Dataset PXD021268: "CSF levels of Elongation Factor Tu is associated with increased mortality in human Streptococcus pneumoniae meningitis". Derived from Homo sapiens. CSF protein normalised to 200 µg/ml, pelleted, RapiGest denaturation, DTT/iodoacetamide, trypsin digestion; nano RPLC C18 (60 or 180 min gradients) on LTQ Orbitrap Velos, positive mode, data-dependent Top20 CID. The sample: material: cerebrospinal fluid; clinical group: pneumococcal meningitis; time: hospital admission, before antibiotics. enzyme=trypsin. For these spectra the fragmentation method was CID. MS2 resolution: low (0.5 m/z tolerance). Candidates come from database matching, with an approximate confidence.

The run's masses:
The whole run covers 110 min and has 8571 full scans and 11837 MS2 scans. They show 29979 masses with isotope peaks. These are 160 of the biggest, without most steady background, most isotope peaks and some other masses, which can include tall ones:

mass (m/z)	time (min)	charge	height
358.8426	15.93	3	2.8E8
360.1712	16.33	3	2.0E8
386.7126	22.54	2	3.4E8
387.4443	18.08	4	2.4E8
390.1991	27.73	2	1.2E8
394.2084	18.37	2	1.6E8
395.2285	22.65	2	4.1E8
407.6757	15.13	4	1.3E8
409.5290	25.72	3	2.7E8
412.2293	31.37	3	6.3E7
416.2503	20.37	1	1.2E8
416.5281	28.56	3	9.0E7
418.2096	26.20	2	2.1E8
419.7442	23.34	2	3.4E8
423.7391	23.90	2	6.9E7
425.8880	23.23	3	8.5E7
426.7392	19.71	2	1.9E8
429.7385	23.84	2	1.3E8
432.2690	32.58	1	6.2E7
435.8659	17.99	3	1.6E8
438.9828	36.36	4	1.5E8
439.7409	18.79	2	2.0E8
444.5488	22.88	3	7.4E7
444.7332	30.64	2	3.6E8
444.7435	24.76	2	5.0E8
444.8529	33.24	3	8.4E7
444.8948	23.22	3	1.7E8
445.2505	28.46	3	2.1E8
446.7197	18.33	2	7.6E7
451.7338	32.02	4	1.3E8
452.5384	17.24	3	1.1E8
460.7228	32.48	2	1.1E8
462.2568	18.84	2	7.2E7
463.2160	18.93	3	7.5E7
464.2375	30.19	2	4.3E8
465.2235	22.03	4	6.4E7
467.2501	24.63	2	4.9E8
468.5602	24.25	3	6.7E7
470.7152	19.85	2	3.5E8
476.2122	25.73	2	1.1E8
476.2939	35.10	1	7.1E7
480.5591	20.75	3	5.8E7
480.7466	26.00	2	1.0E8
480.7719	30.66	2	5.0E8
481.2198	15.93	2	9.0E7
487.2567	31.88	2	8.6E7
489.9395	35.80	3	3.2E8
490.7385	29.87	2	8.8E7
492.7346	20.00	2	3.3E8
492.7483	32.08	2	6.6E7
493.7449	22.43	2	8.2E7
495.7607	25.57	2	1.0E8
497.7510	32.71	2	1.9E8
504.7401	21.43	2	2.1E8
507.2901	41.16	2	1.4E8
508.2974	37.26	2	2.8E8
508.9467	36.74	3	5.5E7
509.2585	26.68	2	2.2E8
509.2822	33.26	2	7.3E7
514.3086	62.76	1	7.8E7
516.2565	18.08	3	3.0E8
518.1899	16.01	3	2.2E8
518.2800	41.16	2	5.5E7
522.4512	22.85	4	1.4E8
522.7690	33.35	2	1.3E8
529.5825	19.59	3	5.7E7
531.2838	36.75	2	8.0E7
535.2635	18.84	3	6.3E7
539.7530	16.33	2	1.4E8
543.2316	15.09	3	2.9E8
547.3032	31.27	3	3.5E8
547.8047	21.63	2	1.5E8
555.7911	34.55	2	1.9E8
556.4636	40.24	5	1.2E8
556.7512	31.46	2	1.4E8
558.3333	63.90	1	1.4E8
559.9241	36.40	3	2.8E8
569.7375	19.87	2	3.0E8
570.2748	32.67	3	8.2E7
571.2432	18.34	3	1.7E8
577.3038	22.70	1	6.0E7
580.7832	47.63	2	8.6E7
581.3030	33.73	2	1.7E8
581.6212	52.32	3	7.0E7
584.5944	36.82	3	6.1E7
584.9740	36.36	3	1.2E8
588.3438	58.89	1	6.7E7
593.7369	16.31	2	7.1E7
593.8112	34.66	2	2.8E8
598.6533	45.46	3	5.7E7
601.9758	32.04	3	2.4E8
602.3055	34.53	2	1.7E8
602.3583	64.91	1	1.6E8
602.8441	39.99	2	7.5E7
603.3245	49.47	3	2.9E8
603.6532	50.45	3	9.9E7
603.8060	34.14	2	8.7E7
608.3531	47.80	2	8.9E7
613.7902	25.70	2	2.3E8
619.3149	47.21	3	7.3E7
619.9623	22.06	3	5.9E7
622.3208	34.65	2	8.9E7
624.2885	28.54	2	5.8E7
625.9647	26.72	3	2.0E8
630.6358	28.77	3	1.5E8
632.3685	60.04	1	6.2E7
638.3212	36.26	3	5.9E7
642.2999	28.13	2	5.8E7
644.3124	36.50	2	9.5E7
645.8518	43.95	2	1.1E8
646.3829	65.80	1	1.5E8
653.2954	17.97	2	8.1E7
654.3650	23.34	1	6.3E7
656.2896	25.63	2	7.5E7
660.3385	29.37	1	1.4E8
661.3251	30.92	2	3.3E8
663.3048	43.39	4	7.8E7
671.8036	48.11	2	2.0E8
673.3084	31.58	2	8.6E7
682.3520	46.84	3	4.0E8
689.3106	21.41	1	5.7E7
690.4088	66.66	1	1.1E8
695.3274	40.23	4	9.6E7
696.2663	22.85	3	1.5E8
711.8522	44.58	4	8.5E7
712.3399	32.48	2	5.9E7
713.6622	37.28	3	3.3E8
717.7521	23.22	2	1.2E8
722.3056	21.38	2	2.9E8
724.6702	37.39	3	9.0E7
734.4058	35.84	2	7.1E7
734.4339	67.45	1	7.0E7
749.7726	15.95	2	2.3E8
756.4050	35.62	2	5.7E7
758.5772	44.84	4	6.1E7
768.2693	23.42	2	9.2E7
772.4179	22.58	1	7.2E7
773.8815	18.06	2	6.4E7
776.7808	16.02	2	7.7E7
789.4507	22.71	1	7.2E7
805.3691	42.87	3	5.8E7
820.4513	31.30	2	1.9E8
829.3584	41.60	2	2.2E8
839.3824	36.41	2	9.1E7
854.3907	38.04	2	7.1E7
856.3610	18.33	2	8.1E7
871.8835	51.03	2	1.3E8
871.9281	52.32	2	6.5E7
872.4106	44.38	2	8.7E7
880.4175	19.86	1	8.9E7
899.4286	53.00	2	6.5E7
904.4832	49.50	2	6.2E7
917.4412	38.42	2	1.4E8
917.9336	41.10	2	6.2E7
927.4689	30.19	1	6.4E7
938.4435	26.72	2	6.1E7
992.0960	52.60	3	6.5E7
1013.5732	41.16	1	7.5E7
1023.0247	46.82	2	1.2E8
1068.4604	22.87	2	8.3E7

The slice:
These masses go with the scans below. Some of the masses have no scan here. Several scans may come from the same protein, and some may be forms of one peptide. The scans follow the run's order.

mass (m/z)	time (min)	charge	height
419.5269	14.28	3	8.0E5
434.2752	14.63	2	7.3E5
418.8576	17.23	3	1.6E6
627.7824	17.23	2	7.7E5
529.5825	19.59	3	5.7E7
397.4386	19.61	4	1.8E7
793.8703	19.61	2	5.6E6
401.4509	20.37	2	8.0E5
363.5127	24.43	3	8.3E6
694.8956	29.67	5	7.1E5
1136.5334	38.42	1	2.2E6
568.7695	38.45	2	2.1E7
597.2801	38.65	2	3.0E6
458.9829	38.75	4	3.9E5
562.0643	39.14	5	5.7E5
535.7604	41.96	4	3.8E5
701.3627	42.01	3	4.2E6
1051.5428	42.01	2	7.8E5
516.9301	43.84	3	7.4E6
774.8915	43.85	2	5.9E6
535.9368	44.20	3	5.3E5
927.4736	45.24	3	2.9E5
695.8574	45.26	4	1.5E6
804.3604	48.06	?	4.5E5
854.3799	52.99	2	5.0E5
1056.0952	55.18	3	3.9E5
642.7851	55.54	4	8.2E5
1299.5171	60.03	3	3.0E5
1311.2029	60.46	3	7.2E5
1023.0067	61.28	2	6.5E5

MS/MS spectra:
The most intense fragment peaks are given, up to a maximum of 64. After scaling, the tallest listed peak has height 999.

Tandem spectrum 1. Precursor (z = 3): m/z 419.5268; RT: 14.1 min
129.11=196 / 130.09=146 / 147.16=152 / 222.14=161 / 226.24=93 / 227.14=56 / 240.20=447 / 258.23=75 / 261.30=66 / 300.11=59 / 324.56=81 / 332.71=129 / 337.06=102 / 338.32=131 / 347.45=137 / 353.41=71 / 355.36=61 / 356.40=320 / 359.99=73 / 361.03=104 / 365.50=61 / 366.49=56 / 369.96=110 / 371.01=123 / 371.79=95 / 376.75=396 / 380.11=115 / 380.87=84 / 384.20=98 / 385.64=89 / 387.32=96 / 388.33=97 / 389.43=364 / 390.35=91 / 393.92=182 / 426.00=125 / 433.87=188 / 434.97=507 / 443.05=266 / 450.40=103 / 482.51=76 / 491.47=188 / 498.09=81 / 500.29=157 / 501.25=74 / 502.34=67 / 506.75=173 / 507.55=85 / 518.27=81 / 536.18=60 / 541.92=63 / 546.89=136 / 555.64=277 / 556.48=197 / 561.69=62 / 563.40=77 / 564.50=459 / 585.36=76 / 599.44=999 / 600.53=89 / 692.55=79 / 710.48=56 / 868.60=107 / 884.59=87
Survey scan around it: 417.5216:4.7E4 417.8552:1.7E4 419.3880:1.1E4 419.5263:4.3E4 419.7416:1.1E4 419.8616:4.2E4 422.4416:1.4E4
Assigned peaks: y1-H2O = 129.11, y1 = 147.16, b2-H2O = 240.20, y9+++ = 376.75, b8++ or y8-H2O++ = 491.47, y8++ = 500.29, b9-H2O++ = 546.89, y9++ = 564.50
Rank 1: EKVSKEEEEK and a sodium ion in place of a proton (+21.982 Da), position not fixed by the fragments
Probability: 0.90
From: Ribonucleoside-diphosphate reductase large subunit (RRM1, P23921)

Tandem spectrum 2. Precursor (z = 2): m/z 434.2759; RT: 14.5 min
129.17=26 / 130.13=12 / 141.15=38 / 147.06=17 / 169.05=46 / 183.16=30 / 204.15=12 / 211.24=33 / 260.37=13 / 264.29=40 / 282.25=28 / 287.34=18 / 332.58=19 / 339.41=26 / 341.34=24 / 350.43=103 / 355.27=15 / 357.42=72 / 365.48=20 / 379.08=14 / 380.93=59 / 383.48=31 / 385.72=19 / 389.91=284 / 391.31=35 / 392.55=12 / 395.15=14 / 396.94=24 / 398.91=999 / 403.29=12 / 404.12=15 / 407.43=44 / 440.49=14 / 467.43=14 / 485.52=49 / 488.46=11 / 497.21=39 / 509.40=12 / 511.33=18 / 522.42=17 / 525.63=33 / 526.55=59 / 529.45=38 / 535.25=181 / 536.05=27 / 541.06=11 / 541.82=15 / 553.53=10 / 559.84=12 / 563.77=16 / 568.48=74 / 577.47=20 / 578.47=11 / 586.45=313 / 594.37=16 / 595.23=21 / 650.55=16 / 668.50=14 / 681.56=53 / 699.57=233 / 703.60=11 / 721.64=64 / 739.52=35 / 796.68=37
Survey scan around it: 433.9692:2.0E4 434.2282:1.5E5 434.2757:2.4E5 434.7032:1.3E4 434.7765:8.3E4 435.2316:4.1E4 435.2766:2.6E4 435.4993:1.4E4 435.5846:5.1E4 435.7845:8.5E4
Assigned peaks: y1-H2O = 129.17, b3-H2O = 264.29, b3 = 282.25, y3-H2O = 339.41, y6++ = 350.43, y3 = 357.42, b4-H2O = 365.48, b4 = 383.48, y7-H2O++ = 389.91, y7++ = 398.91, y4 = 485.52, y5-H2O = 568.48, y5 = 586.45, y6-H2O = 681.56, y6 = 699.57, b7 = 721.64, y7 = 796.68
Rank 1: APLTKPLK
Probability: 0.99
From: C-reactive protein (CRP, P02741)

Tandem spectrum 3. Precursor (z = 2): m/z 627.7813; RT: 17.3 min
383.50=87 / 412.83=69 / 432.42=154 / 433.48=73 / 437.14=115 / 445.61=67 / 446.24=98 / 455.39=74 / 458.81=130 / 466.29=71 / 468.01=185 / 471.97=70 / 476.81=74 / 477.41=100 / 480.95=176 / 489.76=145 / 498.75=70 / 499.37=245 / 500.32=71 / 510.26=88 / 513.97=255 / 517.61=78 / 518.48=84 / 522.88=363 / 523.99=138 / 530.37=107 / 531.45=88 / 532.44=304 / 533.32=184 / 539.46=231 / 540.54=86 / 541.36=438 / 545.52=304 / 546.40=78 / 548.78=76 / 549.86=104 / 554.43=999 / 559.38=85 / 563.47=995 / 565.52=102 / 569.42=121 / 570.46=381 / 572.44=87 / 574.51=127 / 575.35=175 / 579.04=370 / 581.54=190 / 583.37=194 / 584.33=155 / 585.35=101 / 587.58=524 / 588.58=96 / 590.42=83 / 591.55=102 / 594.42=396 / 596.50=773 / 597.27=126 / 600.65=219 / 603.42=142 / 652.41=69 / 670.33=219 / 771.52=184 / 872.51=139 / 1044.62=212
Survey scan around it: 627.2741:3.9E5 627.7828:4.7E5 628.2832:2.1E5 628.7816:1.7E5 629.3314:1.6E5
Assigned peaks: y3 = 432.42, b5-H2O = 466.29, y9++ = 522.88, y5-H2O = 652.41, y5 = 670.33, y6 = 771.52, y7 = 872.51, y9 = 1044.62
Rank 1: PLGDTTHTC[Carbamidomethyl]PR
Probability: 0.99
From: Immunoglobulin heavy constant gamma 3 (IGHG3, P01860)

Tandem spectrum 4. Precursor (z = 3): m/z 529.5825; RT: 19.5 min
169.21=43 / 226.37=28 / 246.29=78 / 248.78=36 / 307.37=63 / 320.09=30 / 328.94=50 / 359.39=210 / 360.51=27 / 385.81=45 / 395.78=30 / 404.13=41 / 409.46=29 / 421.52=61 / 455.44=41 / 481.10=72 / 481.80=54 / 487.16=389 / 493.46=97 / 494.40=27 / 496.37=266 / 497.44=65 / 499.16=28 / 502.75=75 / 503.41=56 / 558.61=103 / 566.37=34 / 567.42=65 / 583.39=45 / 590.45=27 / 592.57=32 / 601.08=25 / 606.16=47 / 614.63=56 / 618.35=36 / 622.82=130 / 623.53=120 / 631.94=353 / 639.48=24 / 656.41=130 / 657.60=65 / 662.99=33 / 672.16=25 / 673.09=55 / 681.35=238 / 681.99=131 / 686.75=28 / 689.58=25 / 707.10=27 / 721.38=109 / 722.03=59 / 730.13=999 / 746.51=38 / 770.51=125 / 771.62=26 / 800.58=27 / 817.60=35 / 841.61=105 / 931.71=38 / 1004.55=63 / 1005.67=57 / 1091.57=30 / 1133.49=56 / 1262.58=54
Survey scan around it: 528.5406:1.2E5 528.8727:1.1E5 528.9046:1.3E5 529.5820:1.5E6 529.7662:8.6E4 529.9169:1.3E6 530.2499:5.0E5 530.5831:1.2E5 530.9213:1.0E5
Assigned peaks: b2 = 226.37, y2 = 246.29, y4++ = 248.78, b3-H2O = 307.37, y3 = 359.39, y3 isotope = 360.51, y6++ = 385.81, b7++ = 409.46, y7++ = 421.52, y12+++ = 487.16, y4 = 496.37, y4 isotope = 497.44, y9-H2O++ = 558.61, b5-NH3 = 566.37, y9++ = 567.42, b5 = 583.39, y10-H2O++ = 622.82, y10++ = 631.94, y5 = 656.41, y5 isotope = 657.60, y11++ = 681.35, b12++ = 707.10, y12++ = 730.13, b6 = 746.51, y6 = 770.51, y6 isotope = 771.62, b7 = 817.60, y7 = 841.61, b8 = 931.71, y8 = 1004.55, b9 = 1091.57, y10 = 1262.58
Rank 1: KPVEEYANC[Carbamidomethyl]HLAR
Probability: 0.99
From: Serotransferrin (TF, P02787)

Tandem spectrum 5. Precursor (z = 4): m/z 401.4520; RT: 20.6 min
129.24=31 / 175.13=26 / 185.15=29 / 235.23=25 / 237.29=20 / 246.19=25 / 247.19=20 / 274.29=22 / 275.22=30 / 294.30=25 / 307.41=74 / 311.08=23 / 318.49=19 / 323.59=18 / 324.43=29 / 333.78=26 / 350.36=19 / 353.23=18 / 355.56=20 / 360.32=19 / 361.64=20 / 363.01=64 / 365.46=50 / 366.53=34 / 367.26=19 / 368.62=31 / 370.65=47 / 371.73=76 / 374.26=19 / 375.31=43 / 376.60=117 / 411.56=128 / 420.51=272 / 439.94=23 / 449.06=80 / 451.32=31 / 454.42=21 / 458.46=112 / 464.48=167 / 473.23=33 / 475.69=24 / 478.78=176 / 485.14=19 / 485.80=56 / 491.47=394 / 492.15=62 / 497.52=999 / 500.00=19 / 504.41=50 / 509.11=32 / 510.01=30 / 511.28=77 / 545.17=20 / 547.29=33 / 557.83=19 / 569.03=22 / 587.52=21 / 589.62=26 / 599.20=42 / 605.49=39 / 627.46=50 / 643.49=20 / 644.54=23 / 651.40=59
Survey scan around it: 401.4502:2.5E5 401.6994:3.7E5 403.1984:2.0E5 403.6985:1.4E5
Assigned peaks: y1 = 175.13, y2 = 274.29, y3 = 375.31, y7-H2O++ = 411.56, y7++ = 420.51, y11-H2O+++ = 458.46, y11+++ = 464.48, y12+++ = 497.52, y4 = 504.41, y5 = 605.49
Rank 1: LVHVE[Carbamidomethyl]EPHTETVR
Probability: 0.40
Other candidates: LVHVEE[Carbamidomethyl]PHTETVR - 0.15; [Carbamidomethyl]-LVHVEEPHTETVR - 0.10
These differ only in where the modification sits.
From: Alpha-2-macroglobulin (A2M, P01023), if the peptide is right

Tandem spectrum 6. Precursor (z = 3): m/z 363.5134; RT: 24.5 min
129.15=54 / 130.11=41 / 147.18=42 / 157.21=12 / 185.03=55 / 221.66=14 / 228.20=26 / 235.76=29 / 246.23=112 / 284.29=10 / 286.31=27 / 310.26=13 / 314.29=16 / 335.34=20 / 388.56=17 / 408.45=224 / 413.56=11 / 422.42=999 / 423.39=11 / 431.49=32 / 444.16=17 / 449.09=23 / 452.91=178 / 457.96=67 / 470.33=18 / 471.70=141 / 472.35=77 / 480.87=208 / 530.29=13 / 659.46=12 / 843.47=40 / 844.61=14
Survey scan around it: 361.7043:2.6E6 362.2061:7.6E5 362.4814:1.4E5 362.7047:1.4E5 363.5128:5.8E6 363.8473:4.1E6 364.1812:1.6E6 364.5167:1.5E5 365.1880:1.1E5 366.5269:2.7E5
Assigned peaks: y1-H2O = 129.15, y1 = 147.18, b2 = 185.03, y2-H2O = 228.20, y2 = 246.23, b8++ = 422.42, y8++ = 452.91, b9++ = 471.70, b8 = 843.47, b8 isotope = 844.61
Rank 1: PSKEADNTVK
Probability: 0.80

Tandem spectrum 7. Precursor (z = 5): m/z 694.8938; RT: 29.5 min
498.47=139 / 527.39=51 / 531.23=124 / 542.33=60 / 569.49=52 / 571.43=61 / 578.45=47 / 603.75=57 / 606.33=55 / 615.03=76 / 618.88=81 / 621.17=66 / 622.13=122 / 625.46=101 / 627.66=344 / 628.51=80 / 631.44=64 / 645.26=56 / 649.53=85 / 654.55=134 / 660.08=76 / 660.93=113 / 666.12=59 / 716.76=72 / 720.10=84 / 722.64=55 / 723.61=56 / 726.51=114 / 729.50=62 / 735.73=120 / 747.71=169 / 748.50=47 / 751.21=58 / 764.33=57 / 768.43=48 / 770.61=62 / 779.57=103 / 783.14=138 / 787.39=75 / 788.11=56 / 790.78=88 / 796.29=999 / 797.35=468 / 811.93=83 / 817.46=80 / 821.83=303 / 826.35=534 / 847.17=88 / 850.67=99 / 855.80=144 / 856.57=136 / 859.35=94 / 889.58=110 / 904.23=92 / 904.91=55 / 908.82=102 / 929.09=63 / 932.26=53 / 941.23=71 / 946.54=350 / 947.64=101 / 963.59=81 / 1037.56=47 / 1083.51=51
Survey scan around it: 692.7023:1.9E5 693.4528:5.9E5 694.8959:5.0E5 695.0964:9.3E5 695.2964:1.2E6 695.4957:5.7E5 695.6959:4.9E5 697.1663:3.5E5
Assigned peaks: none
Rank 1: no peptide assigned

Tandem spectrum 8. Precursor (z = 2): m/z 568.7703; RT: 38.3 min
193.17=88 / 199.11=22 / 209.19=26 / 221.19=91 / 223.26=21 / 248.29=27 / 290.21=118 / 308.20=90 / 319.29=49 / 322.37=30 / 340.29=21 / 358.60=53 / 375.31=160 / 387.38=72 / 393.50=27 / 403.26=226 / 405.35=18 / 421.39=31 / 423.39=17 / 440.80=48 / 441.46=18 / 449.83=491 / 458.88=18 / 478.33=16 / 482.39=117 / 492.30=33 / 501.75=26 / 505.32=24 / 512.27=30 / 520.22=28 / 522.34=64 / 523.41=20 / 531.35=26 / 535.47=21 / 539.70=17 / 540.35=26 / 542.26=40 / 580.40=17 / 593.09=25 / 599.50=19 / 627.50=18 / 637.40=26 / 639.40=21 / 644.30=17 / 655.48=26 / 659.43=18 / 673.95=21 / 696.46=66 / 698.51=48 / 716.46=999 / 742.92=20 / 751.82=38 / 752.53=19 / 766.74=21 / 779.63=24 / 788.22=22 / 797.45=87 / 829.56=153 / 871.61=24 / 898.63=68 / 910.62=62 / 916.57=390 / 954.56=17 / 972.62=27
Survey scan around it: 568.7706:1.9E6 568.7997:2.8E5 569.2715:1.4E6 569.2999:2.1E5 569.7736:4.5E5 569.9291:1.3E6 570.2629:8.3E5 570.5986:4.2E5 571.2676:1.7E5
Assigned peaks: a2 = 193.17, b2 = 221.19, y2 = 248.29, b3-H2O = 290.21, b3 = 308.20, y3 = 319.29, b4-H2O = 403.26, b4 = 421.39, y8-H2O++ = 449.83, y4 = 482.39, b6-H2O = 637.40, b6 = 655.48, y6-H2O = 698.51, y6 = 716.46, y7 = 829.56, y8-H2O = 898.63, y8 = 916.57, b9-H2O = 972.62
Rank 1: GYSIFSYATK
Probability: 0.99
From: C-reactive protein (CRP, P02741)

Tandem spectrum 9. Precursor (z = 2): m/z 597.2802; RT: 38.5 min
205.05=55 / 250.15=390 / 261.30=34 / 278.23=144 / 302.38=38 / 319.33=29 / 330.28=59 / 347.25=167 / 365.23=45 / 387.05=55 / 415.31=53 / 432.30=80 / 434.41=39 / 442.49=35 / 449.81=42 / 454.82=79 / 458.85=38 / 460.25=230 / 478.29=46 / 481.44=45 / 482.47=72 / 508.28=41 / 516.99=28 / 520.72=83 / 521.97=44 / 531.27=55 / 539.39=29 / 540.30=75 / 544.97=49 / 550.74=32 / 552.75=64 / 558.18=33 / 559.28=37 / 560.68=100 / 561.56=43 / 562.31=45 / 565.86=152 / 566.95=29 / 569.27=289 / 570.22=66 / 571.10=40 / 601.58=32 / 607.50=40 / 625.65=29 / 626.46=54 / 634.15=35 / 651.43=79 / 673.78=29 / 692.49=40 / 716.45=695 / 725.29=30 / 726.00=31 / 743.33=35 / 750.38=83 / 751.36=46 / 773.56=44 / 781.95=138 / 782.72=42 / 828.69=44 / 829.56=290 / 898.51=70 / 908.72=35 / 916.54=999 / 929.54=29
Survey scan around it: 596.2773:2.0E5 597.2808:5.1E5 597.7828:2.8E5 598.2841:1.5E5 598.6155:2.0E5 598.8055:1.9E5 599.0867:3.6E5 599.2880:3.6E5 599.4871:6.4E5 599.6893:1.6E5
Compared with scan 8, the neutral mass is about 57.02 Da heavier. The peaks in common include scan 8's y3, y4, y6, y7 and y8. Moved by the same mass: that scan's b2 to 278.23, b3 to 365.23, b4 to 478.29.
Assigned peaks: a2 = 250.15, b2 = 278.23, y3 = 319.33, b3-H2O = 347.25, b3 = 365.23, b4-H2O = 460.25, b4 = 478.29, y4 = 482.47, y5 = 569.27, y5 isotope = 570.22, y6 = 716.45, y7 = 829.56, y8-H2O = 898.51, y8 = 916.54
Rank 1: [Carbamidomethyl]-GYSIFSYATK
Probability: 0.65
From: C-reactive protein (CRP, P02741), if the peptide is right

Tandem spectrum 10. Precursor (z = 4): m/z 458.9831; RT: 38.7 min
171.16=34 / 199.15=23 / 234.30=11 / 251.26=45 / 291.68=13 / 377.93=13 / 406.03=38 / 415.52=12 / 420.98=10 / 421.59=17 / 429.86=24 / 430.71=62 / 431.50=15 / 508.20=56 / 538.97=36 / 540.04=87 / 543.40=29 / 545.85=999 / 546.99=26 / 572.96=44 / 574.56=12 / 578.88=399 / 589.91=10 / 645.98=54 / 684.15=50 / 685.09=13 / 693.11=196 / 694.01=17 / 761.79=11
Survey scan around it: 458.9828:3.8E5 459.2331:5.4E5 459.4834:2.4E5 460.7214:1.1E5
Assigned peaks: none
Rank 1: unassigned

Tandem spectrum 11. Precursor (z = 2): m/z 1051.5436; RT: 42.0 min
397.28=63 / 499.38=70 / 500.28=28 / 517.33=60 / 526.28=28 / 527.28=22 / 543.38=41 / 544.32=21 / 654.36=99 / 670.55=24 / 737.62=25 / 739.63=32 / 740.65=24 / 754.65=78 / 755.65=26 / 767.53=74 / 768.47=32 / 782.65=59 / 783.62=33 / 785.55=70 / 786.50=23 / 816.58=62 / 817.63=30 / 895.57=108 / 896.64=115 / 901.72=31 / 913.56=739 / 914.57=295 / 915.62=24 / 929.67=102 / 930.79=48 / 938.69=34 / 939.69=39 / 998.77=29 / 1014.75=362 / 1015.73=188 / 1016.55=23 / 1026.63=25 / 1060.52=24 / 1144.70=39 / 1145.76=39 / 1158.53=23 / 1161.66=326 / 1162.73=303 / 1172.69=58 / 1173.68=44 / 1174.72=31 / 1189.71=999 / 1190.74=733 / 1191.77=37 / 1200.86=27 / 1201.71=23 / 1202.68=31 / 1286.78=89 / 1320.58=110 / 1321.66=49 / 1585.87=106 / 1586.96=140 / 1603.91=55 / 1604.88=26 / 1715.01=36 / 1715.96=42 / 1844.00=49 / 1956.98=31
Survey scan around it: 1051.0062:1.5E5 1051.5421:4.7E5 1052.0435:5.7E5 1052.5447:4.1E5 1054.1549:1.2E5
Assigned peaks: y4 = 517.33, b8 = 782.65, b8 isotope = 783.62, y7 = 816.58, y7 isotope = 817.63, y8-H2O = 895.57, y8-NH3 = 896.64, y8 = 913.56, y8 isotope = 914.57, b9 = 929.67, b9 isotope = 930.79, y9 = 1060.52, b11-NH3 = 1172.69, b11 = 1189.71, b11 isotope = 1190.74, b12 = 1286.78, y11 = 1320.58, y11 isotope = 1321.66, b15 = 1585.87, y14-NH3 = 1586.96, y14 = 1603.91, y14 isotope = 1604.88, b16 = 1715.01, b16 isotope = 1715.96
Rank 1: RTVAAPSVFIFPPSDEQLK
Probability: 0.90
From: Immunoglobulin kappa constant (IGKC, P01834)

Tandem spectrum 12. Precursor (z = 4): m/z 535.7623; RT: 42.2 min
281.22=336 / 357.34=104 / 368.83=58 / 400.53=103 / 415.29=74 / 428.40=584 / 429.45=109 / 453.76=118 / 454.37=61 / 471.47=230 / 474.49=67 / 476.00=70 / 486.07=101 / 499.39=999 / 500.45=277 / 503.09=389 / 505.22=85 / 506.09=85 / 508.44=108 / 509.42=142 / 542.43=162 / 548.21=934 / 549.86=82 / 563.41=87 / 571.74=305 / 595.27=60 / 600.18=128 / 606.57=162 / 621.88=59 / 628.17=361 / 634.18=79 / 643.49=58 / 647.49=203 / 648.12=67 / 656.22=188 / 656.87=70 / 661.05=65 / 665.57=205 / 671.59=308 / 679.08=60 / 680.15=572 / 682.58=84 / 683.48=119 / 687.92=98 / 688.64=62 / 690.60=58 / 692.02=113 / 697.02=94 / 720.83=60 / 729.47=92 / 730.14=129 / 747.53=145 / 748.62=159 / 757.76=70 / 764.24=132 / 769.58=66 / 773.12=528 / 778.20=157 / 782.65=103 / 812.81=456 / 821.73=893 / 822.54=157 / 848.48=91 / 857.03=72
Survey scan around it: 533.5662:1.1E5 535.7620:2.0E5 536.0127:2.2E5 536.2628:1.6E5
Assigned peaks: b3 = 357.34, b4 = 428.40, b4 isotope = 429.45, b5 = 499.39, b5 isotope = 500.45, y9++ = 549.86, b11++ = 595.27, y10++ = 606.57, y11++ = 680.15, b7 = 683.48, y12++ = 729.47, y13++ = 773.12, b8 = 782.65, b15++ = 812.81, y14++ = 821.73, y15++ = 857.03
Rank 1: RTVAAPSVFIFPPSDEQLK with a calcium ion in place of two protons (+37.947 Da) (unlocalised)
Probability: 0.90
From: Immunoglobulin kappa constant (IGKC, P01834)

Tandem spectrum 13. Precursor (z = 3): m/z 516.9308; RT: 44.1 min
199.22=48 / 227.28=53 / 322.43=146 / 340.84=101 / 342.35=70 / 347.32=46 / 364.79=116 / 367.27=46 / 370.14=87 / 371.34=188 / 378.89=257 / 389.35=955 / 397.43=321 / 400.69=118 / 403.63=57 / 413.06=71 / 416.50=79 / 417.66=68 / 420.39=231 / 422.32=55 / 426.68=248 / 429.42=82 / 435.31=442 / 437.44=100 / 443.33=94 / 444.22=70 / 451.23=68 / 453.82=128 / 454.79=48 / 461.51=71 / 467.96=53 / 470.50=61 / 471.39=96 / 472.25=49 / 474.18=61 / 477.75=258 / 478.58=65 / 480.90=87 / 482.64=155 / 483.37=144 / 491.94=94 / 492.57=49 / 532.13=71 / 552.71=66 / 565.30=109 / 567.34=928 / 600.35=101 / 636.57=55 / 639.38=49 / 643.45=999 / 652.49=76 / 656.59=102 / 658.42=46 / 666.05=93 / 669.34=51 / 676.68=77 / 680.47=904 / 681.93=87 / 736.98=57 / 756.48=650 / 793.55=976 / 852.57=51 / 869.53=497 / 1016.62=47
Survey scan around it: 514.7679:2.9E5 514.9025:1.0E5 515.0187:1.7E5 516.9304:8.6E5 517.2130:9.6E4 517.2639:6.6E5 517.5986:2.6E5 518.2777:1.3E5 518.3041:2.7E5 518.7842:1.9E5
Assigned peaks: b5++ = 322.43, y5++ = 340.84, b6++ = 378.89, y6++ = 397.43, y3 = 420.39, b7++ = 435.31, y7++ = 453.82, b8++ = 491.94, b9++ = 565.30, y4 = 567.34, b5 = 643.45, b10++ = 658.42, y5 = 680.47, b6 = 756.48, y6 = 793.55, b7-NH3 = 852.57, b7 = 869.53
Rank 1: RQDNEILIFWSK
Probability: 0.99
From: C-reactive protein (CRP, P02741)

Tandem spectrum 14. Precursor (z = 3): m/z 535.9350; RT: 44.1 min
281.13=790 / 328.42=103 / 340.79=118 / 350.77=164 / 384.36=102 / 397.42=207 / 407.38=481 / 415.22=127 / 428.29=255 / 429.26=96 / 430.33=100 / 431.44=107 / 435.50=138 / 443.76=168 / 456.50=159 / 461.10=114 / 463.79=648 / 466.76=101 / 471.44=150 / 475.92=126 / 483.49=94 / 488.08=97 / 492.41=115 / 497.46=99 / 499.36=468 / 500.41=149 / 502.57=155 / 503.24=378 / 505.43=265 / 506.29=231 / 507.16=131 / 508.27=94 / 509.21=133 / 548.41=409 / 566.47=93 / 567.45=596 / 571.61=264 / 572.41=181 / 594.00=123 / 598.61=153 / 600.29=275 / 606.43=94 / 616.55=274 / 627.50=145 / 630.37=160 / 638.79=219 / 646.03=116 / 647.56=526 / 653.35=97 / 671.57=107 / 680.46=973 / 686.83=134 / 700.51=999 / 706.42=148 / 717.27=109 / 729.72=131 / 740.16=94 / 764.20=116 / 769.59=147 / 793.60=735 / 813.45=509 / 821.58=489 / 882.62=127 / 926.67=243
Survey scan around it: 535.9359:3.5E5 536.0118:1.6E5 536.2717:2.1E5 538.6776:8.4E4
Compared with scan 13, the neutral mass is about 57.01 Da heavier. Shared peaks include that scan's y4, y5, y6 and y6++. Moved by the same mass, divided by the ion's charge: that scan's b5 to 700.51, b5++ to 350.77, b6 to 813.45, b6++ to 407.38, b7 to 926.67.
Assigned peaks: b5++ = 350.77, y6++ = 397.42, b6++ = 407.38, b7++ = 463.79, y4 = 567.45, b9++ = 594.00, y5 = 680.46, b5 = 700.51, y6 = 793.60, b6 = 813.45, b7 = 926.67
Rank 1: [Carbamidomethyl]-RQDNEILIFWSK
Probability: 0.55
Other candidates: RQDNE[Carbamidomethyl]ILIFWSK - 0.10; RQD[Carbamidomethyl]NEILIFWSK - 0.05
These differ only in where the modification sits.
From: C-reactive protein (CRP, P02741), if the peptide is right

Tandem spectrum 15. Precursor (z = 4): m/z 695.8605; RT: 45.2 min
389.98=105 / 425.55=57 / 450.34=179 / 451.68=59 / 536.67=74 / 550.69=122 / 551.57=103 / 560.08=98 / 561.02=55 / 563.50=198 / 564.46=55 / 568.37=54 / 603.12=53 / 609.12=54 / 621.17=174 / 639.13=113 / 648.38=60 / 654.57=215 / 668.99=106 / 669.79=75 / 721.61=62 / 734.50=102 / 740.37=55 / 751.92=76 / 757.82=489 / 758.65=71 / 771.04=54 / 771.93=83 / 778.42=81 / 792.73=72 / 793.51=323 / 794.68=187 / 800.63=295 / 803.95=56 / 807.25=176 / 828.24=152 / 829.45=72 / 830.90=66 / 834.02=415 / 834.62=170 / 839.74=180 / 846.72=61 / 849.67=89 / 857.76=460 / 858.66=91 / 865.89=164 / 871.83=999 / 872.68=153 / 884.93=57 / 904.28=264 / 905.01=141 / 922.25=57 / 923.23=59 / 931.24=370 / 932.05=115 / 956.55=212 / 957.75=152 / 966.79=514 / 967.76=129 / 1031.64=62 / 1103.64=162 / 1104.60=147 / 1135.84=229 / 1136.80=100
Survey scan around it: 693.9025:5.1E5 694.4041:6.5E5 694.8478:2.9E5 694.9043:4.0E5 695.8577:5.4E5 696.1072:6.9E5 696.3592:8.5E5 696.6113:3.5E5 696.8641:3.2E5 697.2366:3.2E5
Assigned peaks: b8++ = 425.55, y4 = 450.34, y5 = 563.50, y5 isotope = 564.46, y15+++ or y10++ = 621.17, b7 = 721.61, y19+++ or y12++ = 757.82, b14++ = 771.04, y7 = 793.51, y7 isotope = 794.68, y13++ or b21+++ = 807.25, y21+++ = 834.02, b15++ = 839.74, b8 = 849.67, y14++ = 857.76, y22+++ = 871.83, b16-H2O++ or y23+++ = 904.28, y15++ = 931.24, y8 = 956.55, y16++ = 966.79, y9 = 1103.64, y19++ = 1135.84
Rank 1: APLTKPLKAFTVC[Carbamidomethyl]LHFYTELSSTR
Probability: 0.99
From: C-reactive protein (CRP, P02741)

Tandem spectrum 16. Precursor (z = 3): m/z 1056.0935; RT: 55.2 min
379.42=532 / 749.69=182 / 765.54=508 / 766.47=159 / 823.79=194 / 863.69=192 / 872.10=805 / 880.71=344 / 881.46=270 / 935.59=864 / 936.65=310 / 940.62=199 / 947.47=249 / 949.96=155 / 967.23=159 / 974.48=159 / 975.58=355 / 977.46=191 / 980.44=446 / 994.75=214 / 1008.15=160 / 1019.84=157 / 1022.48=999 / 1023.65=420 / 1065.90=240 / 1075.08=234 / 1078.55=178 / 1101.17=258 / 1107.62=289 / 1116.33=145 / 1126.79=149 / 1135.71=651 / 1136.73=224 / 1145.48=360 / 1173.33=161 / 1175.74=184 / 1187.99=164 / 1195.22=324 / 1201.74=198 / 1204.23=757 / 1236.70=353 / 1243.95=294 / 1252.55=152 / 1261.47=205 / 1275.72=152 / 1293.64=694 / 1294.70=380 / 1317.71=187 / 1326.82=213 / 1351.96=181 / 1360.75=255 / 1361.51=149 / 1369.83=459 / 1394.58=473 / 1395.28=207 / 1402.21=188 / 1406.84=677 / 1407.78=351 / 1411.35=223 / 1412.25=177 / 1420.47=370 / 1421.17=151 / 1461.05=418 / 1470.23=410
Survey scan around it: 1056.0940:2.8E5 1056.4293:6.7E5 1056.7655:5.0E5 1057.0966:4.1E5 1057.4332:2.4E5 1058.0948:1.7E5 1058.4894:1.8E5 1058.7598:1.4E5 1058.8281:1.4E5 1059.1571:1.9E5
Assigned peaks: none
Rank 1: not identified

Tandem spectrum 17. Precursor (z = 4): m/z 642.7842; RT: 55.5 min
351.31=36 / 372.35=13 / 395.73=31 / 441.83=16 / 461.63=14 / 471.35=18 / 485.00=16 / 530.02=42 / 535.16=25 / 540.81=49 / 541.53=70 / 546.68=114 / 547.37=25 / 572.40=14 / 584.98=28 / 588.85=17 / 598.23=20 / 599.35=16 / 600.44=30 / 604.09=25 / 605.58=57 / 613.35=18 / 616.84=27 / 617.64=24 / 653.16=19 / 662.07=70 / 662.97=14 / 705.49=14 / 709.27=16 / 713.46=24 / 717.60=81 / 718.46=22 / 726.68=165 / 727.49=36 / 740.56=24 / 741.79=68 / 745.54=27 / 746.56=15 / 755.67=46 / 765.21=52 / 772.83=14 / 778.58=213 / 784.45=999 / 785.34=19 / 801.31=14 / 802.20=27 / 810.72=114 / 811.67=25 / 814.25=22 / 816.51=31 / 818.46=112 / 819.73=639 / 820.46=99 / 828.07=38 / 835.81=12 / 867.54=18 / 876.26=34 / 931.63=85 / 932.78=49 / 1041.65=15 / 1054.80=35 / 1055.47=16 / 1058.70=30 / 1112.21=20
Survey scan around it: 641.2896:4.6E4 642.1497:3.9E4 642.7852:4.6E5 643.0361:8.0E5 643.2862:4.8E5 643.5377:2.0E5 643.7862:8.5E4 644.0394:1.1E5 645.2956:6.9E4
Assigned peaks: none
Rank 1: unidentified

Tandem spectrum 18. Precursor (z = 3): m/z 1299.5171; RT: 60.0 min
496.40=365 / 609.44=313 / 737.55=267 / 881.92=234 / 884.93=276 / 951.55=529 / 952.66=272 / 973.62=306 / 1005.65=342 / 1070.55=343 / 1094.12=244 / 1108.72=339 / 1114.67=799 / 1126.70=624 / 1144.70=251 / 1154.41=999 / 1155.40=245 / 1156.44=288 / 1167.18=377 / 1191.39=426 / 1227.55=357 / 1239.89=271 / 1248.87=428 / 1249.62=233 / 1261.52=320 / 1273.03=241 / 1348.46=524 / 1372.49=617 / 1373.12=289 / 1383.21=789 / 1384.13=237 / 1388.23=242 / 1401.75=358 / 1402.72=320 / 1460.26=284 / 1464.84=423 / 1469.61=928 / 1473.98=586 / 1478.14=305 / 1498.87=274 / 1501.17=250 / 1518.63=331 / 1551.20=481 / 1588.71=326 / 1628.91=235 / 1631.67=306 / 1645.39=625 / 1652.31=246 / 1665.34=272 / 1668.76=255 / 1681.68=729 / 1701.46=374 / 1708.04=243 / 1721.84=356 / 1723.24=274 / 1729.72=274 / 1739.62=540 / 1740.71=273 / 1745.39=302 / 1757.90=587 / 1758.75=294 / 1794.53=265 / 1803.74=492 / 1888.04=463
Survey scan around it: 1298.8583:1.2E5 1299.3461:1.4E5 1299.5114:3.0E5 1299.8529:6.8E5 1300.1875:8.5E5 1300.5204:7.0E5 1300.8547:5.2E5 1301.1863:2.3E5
Assigned peaks: y4 = 496.40, y5 = 609.44, y9 = 951.55, y9 isotope = 952.66, b18++ = 1005.65, y18++ = 1070.55, y10 = 1114.67, b20++ = 1126.70, b9 = 1154.41, b9 isotope = 1155.40, b21++ = 1191.39, b22++ = 1248.87, y25++ = 1372.49, y12 = 1401.75, y12 isotope = 1402.72, y27-H2O++ = 1460.26, y27++ = 1469.61, b25++ = 1473.98, y13-H2O = 1498.87, y14-NH3 = 1628.91, y30++ = 1681.68, b30++ = 1701.46, a16 or y31-H2O++ = 1729.72, b16 or y15-NH3 = 1757.90, y32-H2O++ = 1794.53, y32++ = 1803.74, y16 = 1888.04
Rank 1: YQEDTC[Carbamidomethyl]YGDAGSAFAVHDLEEDTWYATGILSFDK plus a sodium ion in place of a proton (+21.982 Da), site not determined
Probability: 0.40
From: Haptoglobin (HP, P00738), if the peptide is right

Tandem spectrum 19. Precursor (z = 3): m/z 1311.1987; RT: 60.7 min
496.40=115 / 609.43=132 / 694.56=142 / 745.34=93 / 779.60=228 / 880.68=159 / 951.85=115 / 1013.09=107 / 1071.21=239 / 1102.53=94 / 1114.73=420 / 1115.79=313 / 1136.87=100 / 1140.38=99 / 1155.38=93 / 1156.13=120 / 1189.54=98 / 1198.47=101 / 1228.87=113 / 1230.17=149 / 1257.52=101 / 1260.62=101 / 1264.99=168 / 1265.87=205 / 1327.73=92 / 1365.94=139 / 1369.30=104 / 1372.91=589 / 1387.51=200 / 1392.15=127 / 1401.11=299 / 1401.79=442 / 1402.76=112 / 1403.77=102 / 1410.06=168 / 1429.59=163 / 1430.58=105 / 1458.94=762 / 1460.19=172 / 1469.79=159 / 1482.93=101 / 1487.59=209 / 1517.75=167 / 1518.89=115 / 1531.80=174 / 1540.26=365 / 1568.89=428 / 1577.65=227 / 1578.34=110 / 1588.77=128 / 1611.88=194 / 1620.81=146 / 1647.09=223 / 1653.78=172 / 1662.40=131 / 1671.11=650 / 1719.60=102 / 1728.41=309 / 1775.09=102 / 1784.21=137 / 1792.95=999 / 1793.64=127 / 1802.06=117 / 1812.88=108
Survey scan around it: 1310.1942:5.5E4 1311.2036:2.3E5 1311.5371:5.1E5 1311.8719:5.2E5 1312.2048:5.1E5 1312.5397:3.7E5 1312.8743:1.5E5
Assigned peaks: y4 = 496.40, y5 = 609.43, b5 = 694.56, y7 = 779.60, y8 = 880.68, y9 = 951.85, y10 = 1114.73, y10 isotope = 1115.79, b9 = 1189.54, b10 = 1260.62, y22++ = 1264.99, b12-NH3 = 1387.51, y12 = 1401.79, y12 isotope = 1402.76, b24++ = 1410.06, b26-H2O++ = 1517.75, b29++ = 1662.40, y15 = 1775.09
Rank 1: [Carbamidomethyl]-YQEDTC[Carbamidomethyl]YGDAGSAFAVHDLEEDTWYATGILSFDK
Probability: 0.35
From: Haptoglobin (HP, P00738), if the peptide is right

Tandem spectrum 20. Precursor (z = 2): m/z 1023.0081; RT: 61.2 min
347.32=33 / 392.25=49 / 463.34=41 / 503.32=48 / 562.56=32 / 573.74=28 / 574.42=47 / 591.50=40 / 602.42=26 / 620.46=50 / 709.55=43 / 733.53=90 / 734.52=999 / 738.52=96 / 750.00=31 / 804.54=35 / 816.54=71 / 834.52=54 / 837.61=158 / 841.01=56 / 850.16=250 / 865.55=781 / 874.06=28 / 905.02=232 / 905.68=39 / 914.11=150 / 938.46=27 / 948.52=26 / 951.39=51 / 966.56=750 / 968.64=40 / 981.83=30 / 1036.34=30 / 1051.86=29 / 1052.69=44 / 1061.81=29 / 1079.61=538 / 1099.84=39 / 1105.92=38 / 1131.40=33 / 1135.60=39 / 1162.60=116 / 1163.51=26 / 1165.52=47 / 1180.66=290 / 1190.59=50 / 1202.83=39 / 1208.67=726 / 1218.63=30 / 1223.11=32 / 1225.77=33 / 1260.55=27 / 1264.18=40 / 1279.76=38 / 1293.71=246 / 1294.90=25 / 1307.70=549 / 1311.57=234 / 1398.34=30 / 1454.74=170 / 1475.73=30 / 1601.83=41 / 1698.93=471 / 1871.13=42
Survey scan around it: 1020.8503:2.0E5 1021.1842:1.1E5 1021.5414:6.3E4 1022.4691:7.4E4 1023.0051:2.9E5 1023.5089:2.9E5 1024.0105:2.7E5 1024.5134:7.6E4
Assigned peaks: b3 = 347.32, b5-NH3 = 574.42, y5-NH3 = 620.46, y6 = 734.52, b6 = 738.52, b7 = 837.61, y14-H2O++ = 841.01, y14++ = 850.16, y7 = 865.55, y15-H2O++ = 905.02, y15++ = 914.11, a8 = 938.46, y8 = 966.56, y9 = 1079.61, b10-H2O = 1162.60, b10-H2O isotope = 1163.51, b10 = 1180.66, y10-H2O = 1190.59, y10 = 1208.67, b11-H2O = 1293.71, b11-H2O isotope = 1294.90, y11 = 1307.70, b11 = 1311.57, y12 = 1454.74, y13 = 1601.83, y14 = 1698.93, b16 = 1871.13
Rank 1: AFQPFFVELTMPYSVIR
Probability: 0.99
From: Alpha-2-macroglobulin (A2M, P01023) (or a close relative)

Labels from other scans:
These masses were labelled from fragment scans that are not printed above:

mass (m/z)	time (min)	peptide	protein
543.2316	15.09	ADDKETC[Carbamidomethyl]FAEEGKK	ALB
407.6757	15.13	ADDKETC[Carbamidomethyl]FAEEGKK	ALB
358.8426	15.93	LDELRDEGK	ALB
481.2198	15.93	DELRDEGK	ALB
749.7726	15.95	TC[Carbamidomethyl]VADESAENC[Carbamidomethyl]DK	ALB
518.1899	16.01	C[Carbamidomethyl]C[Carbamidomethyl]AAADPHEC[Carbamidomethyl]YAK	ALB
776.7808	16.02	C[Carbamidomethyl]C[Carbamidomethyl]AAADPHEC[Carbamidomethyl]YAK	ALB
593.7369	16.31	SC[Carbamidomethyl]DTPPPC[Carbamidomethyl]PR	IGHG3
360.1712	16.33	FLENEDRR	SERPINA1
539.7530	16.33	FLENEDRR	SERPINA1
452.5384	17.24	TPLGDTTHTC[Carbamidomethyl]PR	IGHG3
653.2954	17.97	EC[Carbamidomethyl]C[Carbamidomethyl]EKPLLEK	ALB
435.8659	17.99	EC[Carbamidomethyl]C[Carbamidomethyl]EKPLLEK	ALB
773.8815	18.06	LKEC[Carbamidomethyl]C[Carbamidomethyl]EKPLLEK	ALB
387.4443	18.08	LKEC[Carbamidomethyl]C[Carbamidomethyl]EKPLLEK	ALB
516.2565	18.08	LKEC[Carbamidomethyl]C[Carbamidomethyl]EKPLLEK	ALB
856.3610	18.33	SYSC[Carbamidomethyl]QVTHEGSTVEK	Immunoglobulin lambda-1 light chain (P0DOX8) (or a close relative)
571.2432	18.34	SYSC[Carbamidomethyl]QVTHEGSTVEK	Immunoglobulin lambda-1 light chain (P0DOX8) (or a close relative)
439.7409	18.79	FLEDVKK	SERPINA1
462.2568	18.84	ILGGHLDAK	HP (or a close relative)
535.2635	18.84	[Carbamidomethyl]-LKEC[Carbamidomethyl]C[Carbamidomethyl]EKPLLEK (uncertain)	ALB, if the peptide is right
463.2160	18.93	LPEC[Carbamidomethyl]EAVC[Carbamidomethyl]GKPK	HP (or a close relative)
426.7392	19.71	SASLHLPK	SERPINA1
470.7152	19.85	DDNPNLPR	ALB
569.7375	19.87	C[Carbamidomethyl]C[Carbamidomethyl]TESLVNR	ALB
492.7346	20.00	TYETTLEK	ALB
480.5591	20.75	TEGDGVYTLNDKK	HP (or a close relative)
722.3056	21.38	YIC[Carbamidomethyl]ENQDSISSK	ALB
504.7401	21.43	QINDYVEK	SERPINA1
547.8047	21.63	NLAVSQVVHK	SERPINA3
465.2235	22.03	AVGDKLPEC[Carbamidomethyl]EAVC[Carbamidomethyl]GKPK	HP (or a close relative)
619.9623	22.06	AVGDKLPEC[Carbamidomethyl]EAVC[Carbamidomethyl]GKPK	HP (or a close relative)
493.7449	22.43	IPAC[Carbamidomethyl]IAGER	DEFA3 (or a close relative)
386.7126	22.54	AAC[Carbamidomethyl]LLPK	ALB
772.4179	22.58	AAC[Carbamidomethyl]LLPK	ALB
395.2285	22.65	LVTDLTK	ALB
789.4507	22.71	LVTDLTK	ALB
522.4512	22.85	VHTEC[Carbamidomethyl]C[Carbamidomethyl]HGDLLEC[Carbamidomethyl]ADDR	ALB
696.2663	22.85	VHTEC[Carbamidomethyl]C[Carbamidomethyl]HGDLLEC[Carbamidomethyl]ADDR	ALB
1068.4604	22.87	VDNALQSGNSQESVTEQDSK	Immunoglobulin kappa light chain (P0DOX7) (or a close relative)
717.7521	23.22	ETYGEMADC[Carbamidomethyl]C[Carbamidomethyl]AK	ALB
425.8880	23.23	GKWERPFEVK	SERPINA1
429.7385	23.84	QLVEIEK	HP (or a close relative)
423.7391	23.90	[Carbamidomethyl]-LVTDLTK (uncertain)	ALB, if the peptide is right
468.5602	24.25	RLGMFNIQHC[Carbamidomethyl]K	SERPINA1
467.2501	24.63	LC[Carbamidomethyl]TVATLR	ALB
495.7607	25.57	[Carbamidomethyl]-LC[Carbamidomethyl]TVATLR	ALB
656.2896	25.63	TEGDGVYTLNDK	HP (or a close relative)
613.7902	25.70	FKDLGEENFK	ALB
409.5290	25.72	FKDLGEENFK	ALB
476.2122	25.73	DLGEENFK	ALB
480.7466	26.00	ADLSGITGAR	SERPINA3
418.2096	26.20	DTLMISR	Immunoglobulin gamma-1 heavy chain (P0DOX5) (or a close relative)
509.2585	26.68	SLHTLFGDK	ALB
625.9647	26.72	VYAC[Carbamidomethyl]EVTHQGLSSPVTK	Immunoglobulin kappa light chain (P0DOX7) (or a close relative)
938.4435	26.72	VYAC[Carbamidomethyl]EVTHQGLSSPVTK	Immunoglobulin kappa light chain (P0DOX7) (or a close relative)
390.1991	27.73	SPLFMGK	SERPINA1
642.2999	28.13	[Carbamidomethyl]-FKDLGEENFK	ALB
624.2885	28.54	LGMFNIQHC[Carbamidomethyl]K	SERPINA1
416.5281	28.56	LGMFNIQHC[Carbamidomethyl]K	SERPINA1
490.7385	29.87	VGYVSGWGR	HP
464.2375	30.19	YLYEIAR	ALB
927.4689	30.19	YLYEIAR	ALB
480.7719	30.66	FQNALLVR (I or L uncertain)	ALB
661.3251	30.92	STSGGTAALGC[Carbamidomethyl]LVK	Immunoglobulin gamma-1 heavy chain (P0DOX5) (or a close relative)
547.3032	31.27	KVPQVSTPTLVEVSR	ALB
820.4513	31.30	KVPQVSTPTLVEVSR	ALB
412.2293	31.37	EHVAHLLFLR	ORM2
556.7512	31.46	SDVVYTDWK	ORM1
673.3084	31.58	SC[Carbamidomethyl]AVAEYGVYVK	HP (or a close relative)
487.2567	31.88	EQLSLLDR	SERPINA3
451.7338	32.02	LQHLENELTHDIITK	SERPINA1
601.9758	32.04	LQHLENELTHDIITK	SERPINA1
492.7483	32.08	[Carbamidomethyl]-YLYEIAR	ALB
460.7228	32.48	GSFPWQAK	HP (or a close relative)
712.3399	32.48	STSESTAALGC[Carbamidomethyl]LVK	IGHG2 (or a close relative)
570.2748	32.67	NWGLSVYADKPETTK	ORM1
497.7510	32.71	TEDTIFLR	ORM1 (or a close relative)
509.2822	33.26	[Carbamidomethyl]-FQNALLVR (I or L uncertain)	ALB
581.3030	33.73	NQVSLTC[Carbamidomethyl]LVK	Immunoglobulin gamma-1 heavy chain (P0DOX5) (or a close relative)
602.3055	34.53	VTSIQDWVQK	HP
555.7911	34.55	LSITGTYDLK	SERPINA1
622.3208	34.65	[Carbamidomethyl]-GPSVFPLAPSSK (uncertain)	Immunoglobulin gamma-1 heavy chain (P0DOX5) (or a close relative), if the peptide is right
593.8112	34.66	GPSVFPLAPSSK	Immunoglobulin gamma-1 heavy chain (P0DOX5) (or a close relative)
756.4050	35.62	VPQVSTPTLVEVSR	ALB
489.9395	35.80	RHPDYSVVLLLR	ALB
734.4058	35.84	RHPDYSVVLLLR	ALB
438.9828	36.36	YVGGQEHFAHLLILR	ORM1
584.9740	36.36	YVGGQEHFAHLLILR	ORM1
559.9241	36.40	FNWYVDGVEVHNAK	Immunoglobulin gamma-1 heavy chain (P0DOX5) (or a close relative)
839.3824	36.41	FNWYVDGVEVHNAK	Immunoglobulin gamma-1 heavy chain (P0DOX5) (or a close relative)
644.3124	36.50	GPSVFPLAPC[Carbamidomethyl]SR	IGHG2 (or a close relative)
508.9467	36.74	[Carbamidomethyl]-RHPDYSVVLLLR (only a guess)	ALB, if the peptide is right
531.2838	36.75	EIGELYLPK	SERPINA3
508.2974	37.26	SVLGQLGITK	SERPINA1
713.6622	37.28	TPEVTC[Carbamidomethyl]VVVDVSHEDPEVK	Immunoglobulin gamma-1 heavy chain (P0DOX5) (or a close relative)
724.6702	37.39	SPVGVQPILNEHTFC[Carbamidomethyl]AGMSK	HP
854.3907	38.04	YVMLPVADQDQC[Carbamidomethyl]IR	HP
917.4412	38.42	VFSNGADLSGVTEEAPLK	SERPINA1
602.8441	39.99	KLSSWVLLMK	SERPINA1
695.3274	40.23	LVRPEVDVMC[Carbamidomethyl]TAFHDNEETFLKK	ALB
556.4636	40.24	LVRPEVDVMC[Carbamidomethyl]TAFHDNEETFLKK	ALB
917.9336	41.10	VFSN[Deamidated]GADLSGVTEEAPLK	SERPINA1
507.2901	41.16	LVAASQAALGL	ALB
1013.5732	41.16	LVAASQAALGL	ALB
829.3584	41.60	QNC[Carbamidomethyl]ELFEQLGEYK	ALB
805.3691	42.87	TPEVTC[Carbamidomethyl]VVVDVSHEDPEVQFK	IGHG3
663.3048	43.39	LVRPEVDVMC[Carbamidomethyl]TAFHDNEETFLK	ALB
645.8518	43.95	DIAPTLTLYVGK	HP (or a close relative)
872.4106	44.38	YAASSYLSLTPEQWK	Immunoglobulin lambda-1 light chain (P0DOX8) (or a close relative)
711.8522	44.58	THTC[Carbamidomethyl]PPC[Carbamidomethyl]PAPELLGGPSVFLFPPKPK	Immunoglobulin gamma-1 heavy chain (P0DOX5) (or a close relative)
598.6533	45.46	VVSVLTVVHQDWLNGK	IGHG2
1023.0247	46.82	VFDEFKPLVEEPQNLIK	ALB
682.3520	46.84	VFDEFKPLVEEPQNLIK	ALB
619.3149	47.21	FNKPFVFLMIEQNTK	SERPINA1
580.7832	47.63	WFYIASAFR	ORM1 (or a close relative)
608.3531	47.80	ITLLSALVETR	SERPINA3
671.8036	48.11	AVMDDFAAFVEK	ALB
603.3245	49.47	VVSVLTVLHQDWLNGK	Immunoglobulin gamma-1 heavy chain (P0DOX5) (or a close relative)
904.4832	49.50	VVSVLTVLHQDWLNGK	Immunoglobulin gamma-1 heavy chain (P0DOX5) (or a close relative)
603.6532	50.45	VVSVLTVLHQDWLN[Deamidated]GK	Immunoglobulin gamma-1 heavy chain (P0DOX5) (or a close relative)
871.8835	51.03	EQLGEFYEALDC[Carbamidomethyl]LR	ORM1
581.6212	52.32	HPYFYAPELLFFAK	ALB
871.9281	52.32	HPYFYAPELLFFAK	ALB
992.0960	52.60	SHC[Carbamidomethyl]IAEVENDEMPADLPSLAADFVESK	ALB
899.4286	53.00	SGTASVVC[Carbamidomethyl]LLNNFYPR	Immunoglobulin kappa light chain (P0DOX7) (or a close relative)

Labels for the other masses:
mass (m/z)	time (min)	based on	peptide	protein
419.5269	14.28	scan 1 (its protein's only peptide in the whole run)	EKVSKEEEEK with a sodium ion in place of a proton (+21.982 Da); the site is not settled	RRM1 (rests on one peptide)
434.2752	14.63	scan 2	APLTKPLK	CRP
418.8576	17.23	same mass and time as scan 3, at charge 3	PLGDTTHTC[Carbamidomethyl]PR	IGHG3
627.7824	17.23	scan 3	PLGDTTHTC[Carbamidomethyl]PR	IGHG3
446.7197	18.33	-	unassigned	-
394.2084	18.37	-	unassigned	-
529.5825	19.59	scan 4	KPVEEYANC[Carbamidomethyl]HLAR	TF
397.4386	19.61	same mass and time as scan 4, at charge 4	KPVEEYANC[Carbamidomethyl]HLAR	TF
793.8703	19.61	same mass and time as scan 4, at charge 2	KPVEEYANC[Carbamidomethyl]HLAR	TF
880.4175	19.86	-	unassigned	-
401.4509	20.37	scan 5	LVHVE[Carbamidomethyl]EPHTETVR (only a guess)	A2M, if the peptide is right
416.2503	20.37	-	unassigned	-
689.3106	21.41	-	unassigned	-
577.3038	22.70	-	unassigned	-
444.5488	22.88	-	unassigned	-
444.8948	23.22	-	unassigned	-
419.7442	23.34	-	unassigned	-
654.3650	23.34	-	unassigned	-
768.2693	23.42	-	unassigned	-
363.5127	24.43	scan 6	PSKEADNTVK (uncertain)	-
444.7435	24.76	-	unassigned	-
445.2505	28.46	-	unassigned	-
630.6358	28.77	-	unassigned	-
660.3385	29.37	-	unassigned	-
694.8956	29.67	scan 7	unassigned	-
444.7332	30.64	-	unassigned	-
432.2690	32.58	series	probably a PEG-type polymer or detergent, one of a series 44.026 Da apart in neutral mass	-
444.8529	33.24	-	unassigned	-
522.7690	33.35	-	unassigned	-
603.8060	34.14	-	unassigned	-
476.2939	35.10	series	probably a PEG-type polymer or detergent, one of a series 44.026 Da apart in neutral mass	-
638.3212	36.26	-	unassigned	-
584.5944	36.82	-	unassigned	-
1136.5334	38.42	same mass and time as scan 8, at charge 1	GYSIFSYATK	CRP
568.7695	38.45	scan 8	GYSIFSYATK	CRP
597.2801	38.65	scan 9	[Carbamidomethyl]-GYSIFSYATK (uncertain)	CRP, if the peptide is right
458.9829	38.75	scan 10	unassigned	-
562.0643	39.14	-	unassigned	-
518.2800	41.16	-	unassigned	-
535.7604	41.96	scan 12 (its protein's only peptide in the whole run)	RTVAAPSVFIFPPSDEQLK, carrying a calcium ion in place of two protons (+37.947 Da) at an undetermined site	IGKC (rests on one peptide)
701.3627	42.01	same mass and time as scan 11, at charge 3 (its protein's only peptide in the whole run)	RTVAAPSVFIFPPSDEQLK	IGKC (rests on one peptide)
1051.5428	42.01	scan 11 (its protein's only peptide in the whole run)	RTVAAPSVFIFPPSDEQLK	IGKC (rests on one peptide)
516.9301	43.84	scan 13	RQDNEILIFWSK	CRP
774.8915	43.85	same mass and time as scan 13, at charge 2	RQDNEILIFWSK	CRP
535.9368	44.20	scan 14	[Carbamidomethyl]-RQDNEILIFWSK (uncertain)	CRP, if the peptide is right
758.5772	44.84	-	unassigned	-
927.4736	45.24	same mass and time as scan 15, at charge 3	APLTKPLKAFTVC[Carbamidomethyl]LHFYTELSSTR	CRP
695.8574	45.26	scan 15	APLTKPLKAFTVC[Carbamidomethyl]LHFYTELSSTR	CRP
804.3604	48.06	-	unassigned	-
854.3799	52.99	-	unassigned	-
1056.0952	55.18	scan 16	unassigned	-
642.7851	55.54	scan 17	unassigned	-
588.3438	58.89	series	probably a PEG-type polymer or detergent, one of a series 44.026 Da apart in neutral mass	-
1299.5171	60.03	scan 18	YQEDTC[Carbamidomethyl]YGDAGSAFAVHDLEEDTWYATGILSFDK with a sodium ion in place of a proton (+21.982 Da) (unlocalised) (only a guess)	HP, if the peptide is right
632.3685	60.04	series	probably a PEG-type polymer or detergent, one of a series 44.026 Da apart in neutral mass	-
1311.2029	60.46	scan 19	[Carbamidomethyl]-YQEDTC[Carbamidomethyl]YGDAGSAFAVHDLEEDTWYATGILSFDK (only a guess)	HP, if the peptide is right
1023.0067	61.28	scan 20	AFQPFFVELTMPYSVIR	A2M (or a close relative)
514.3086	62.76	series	probably a PEG-type polymer or detergent, one of a series 44.026 Da apart in neutral mass	-
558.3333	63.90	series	probably a PEG-type polymer or detergent, one of a series 44.026 Da apart in neutral mass	-
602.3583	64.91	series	probably a PEG-type polymer or detergent, one of a series 44.026 Da apart in neutral mass	-
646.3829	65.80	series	probably a PEG-type polymer or detergent, one of a series 44.026 Da apart in neutral mass	-
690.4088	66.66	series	probably a PEG-type polymer or detergent, one of a series 44.026 Da apart in neutral mass	-
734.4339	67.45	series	probably a PEG-type polymer or detergent, one of a series 44.026 Da apart in neutral mass	-

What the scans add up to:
- Scans 2, 8, 13 and 15: 4 peptides of C-reactive protein (CRP, P02741). These scans cover residues 42-87 of its 224 residues. Scans 9 and 14 may belong here too.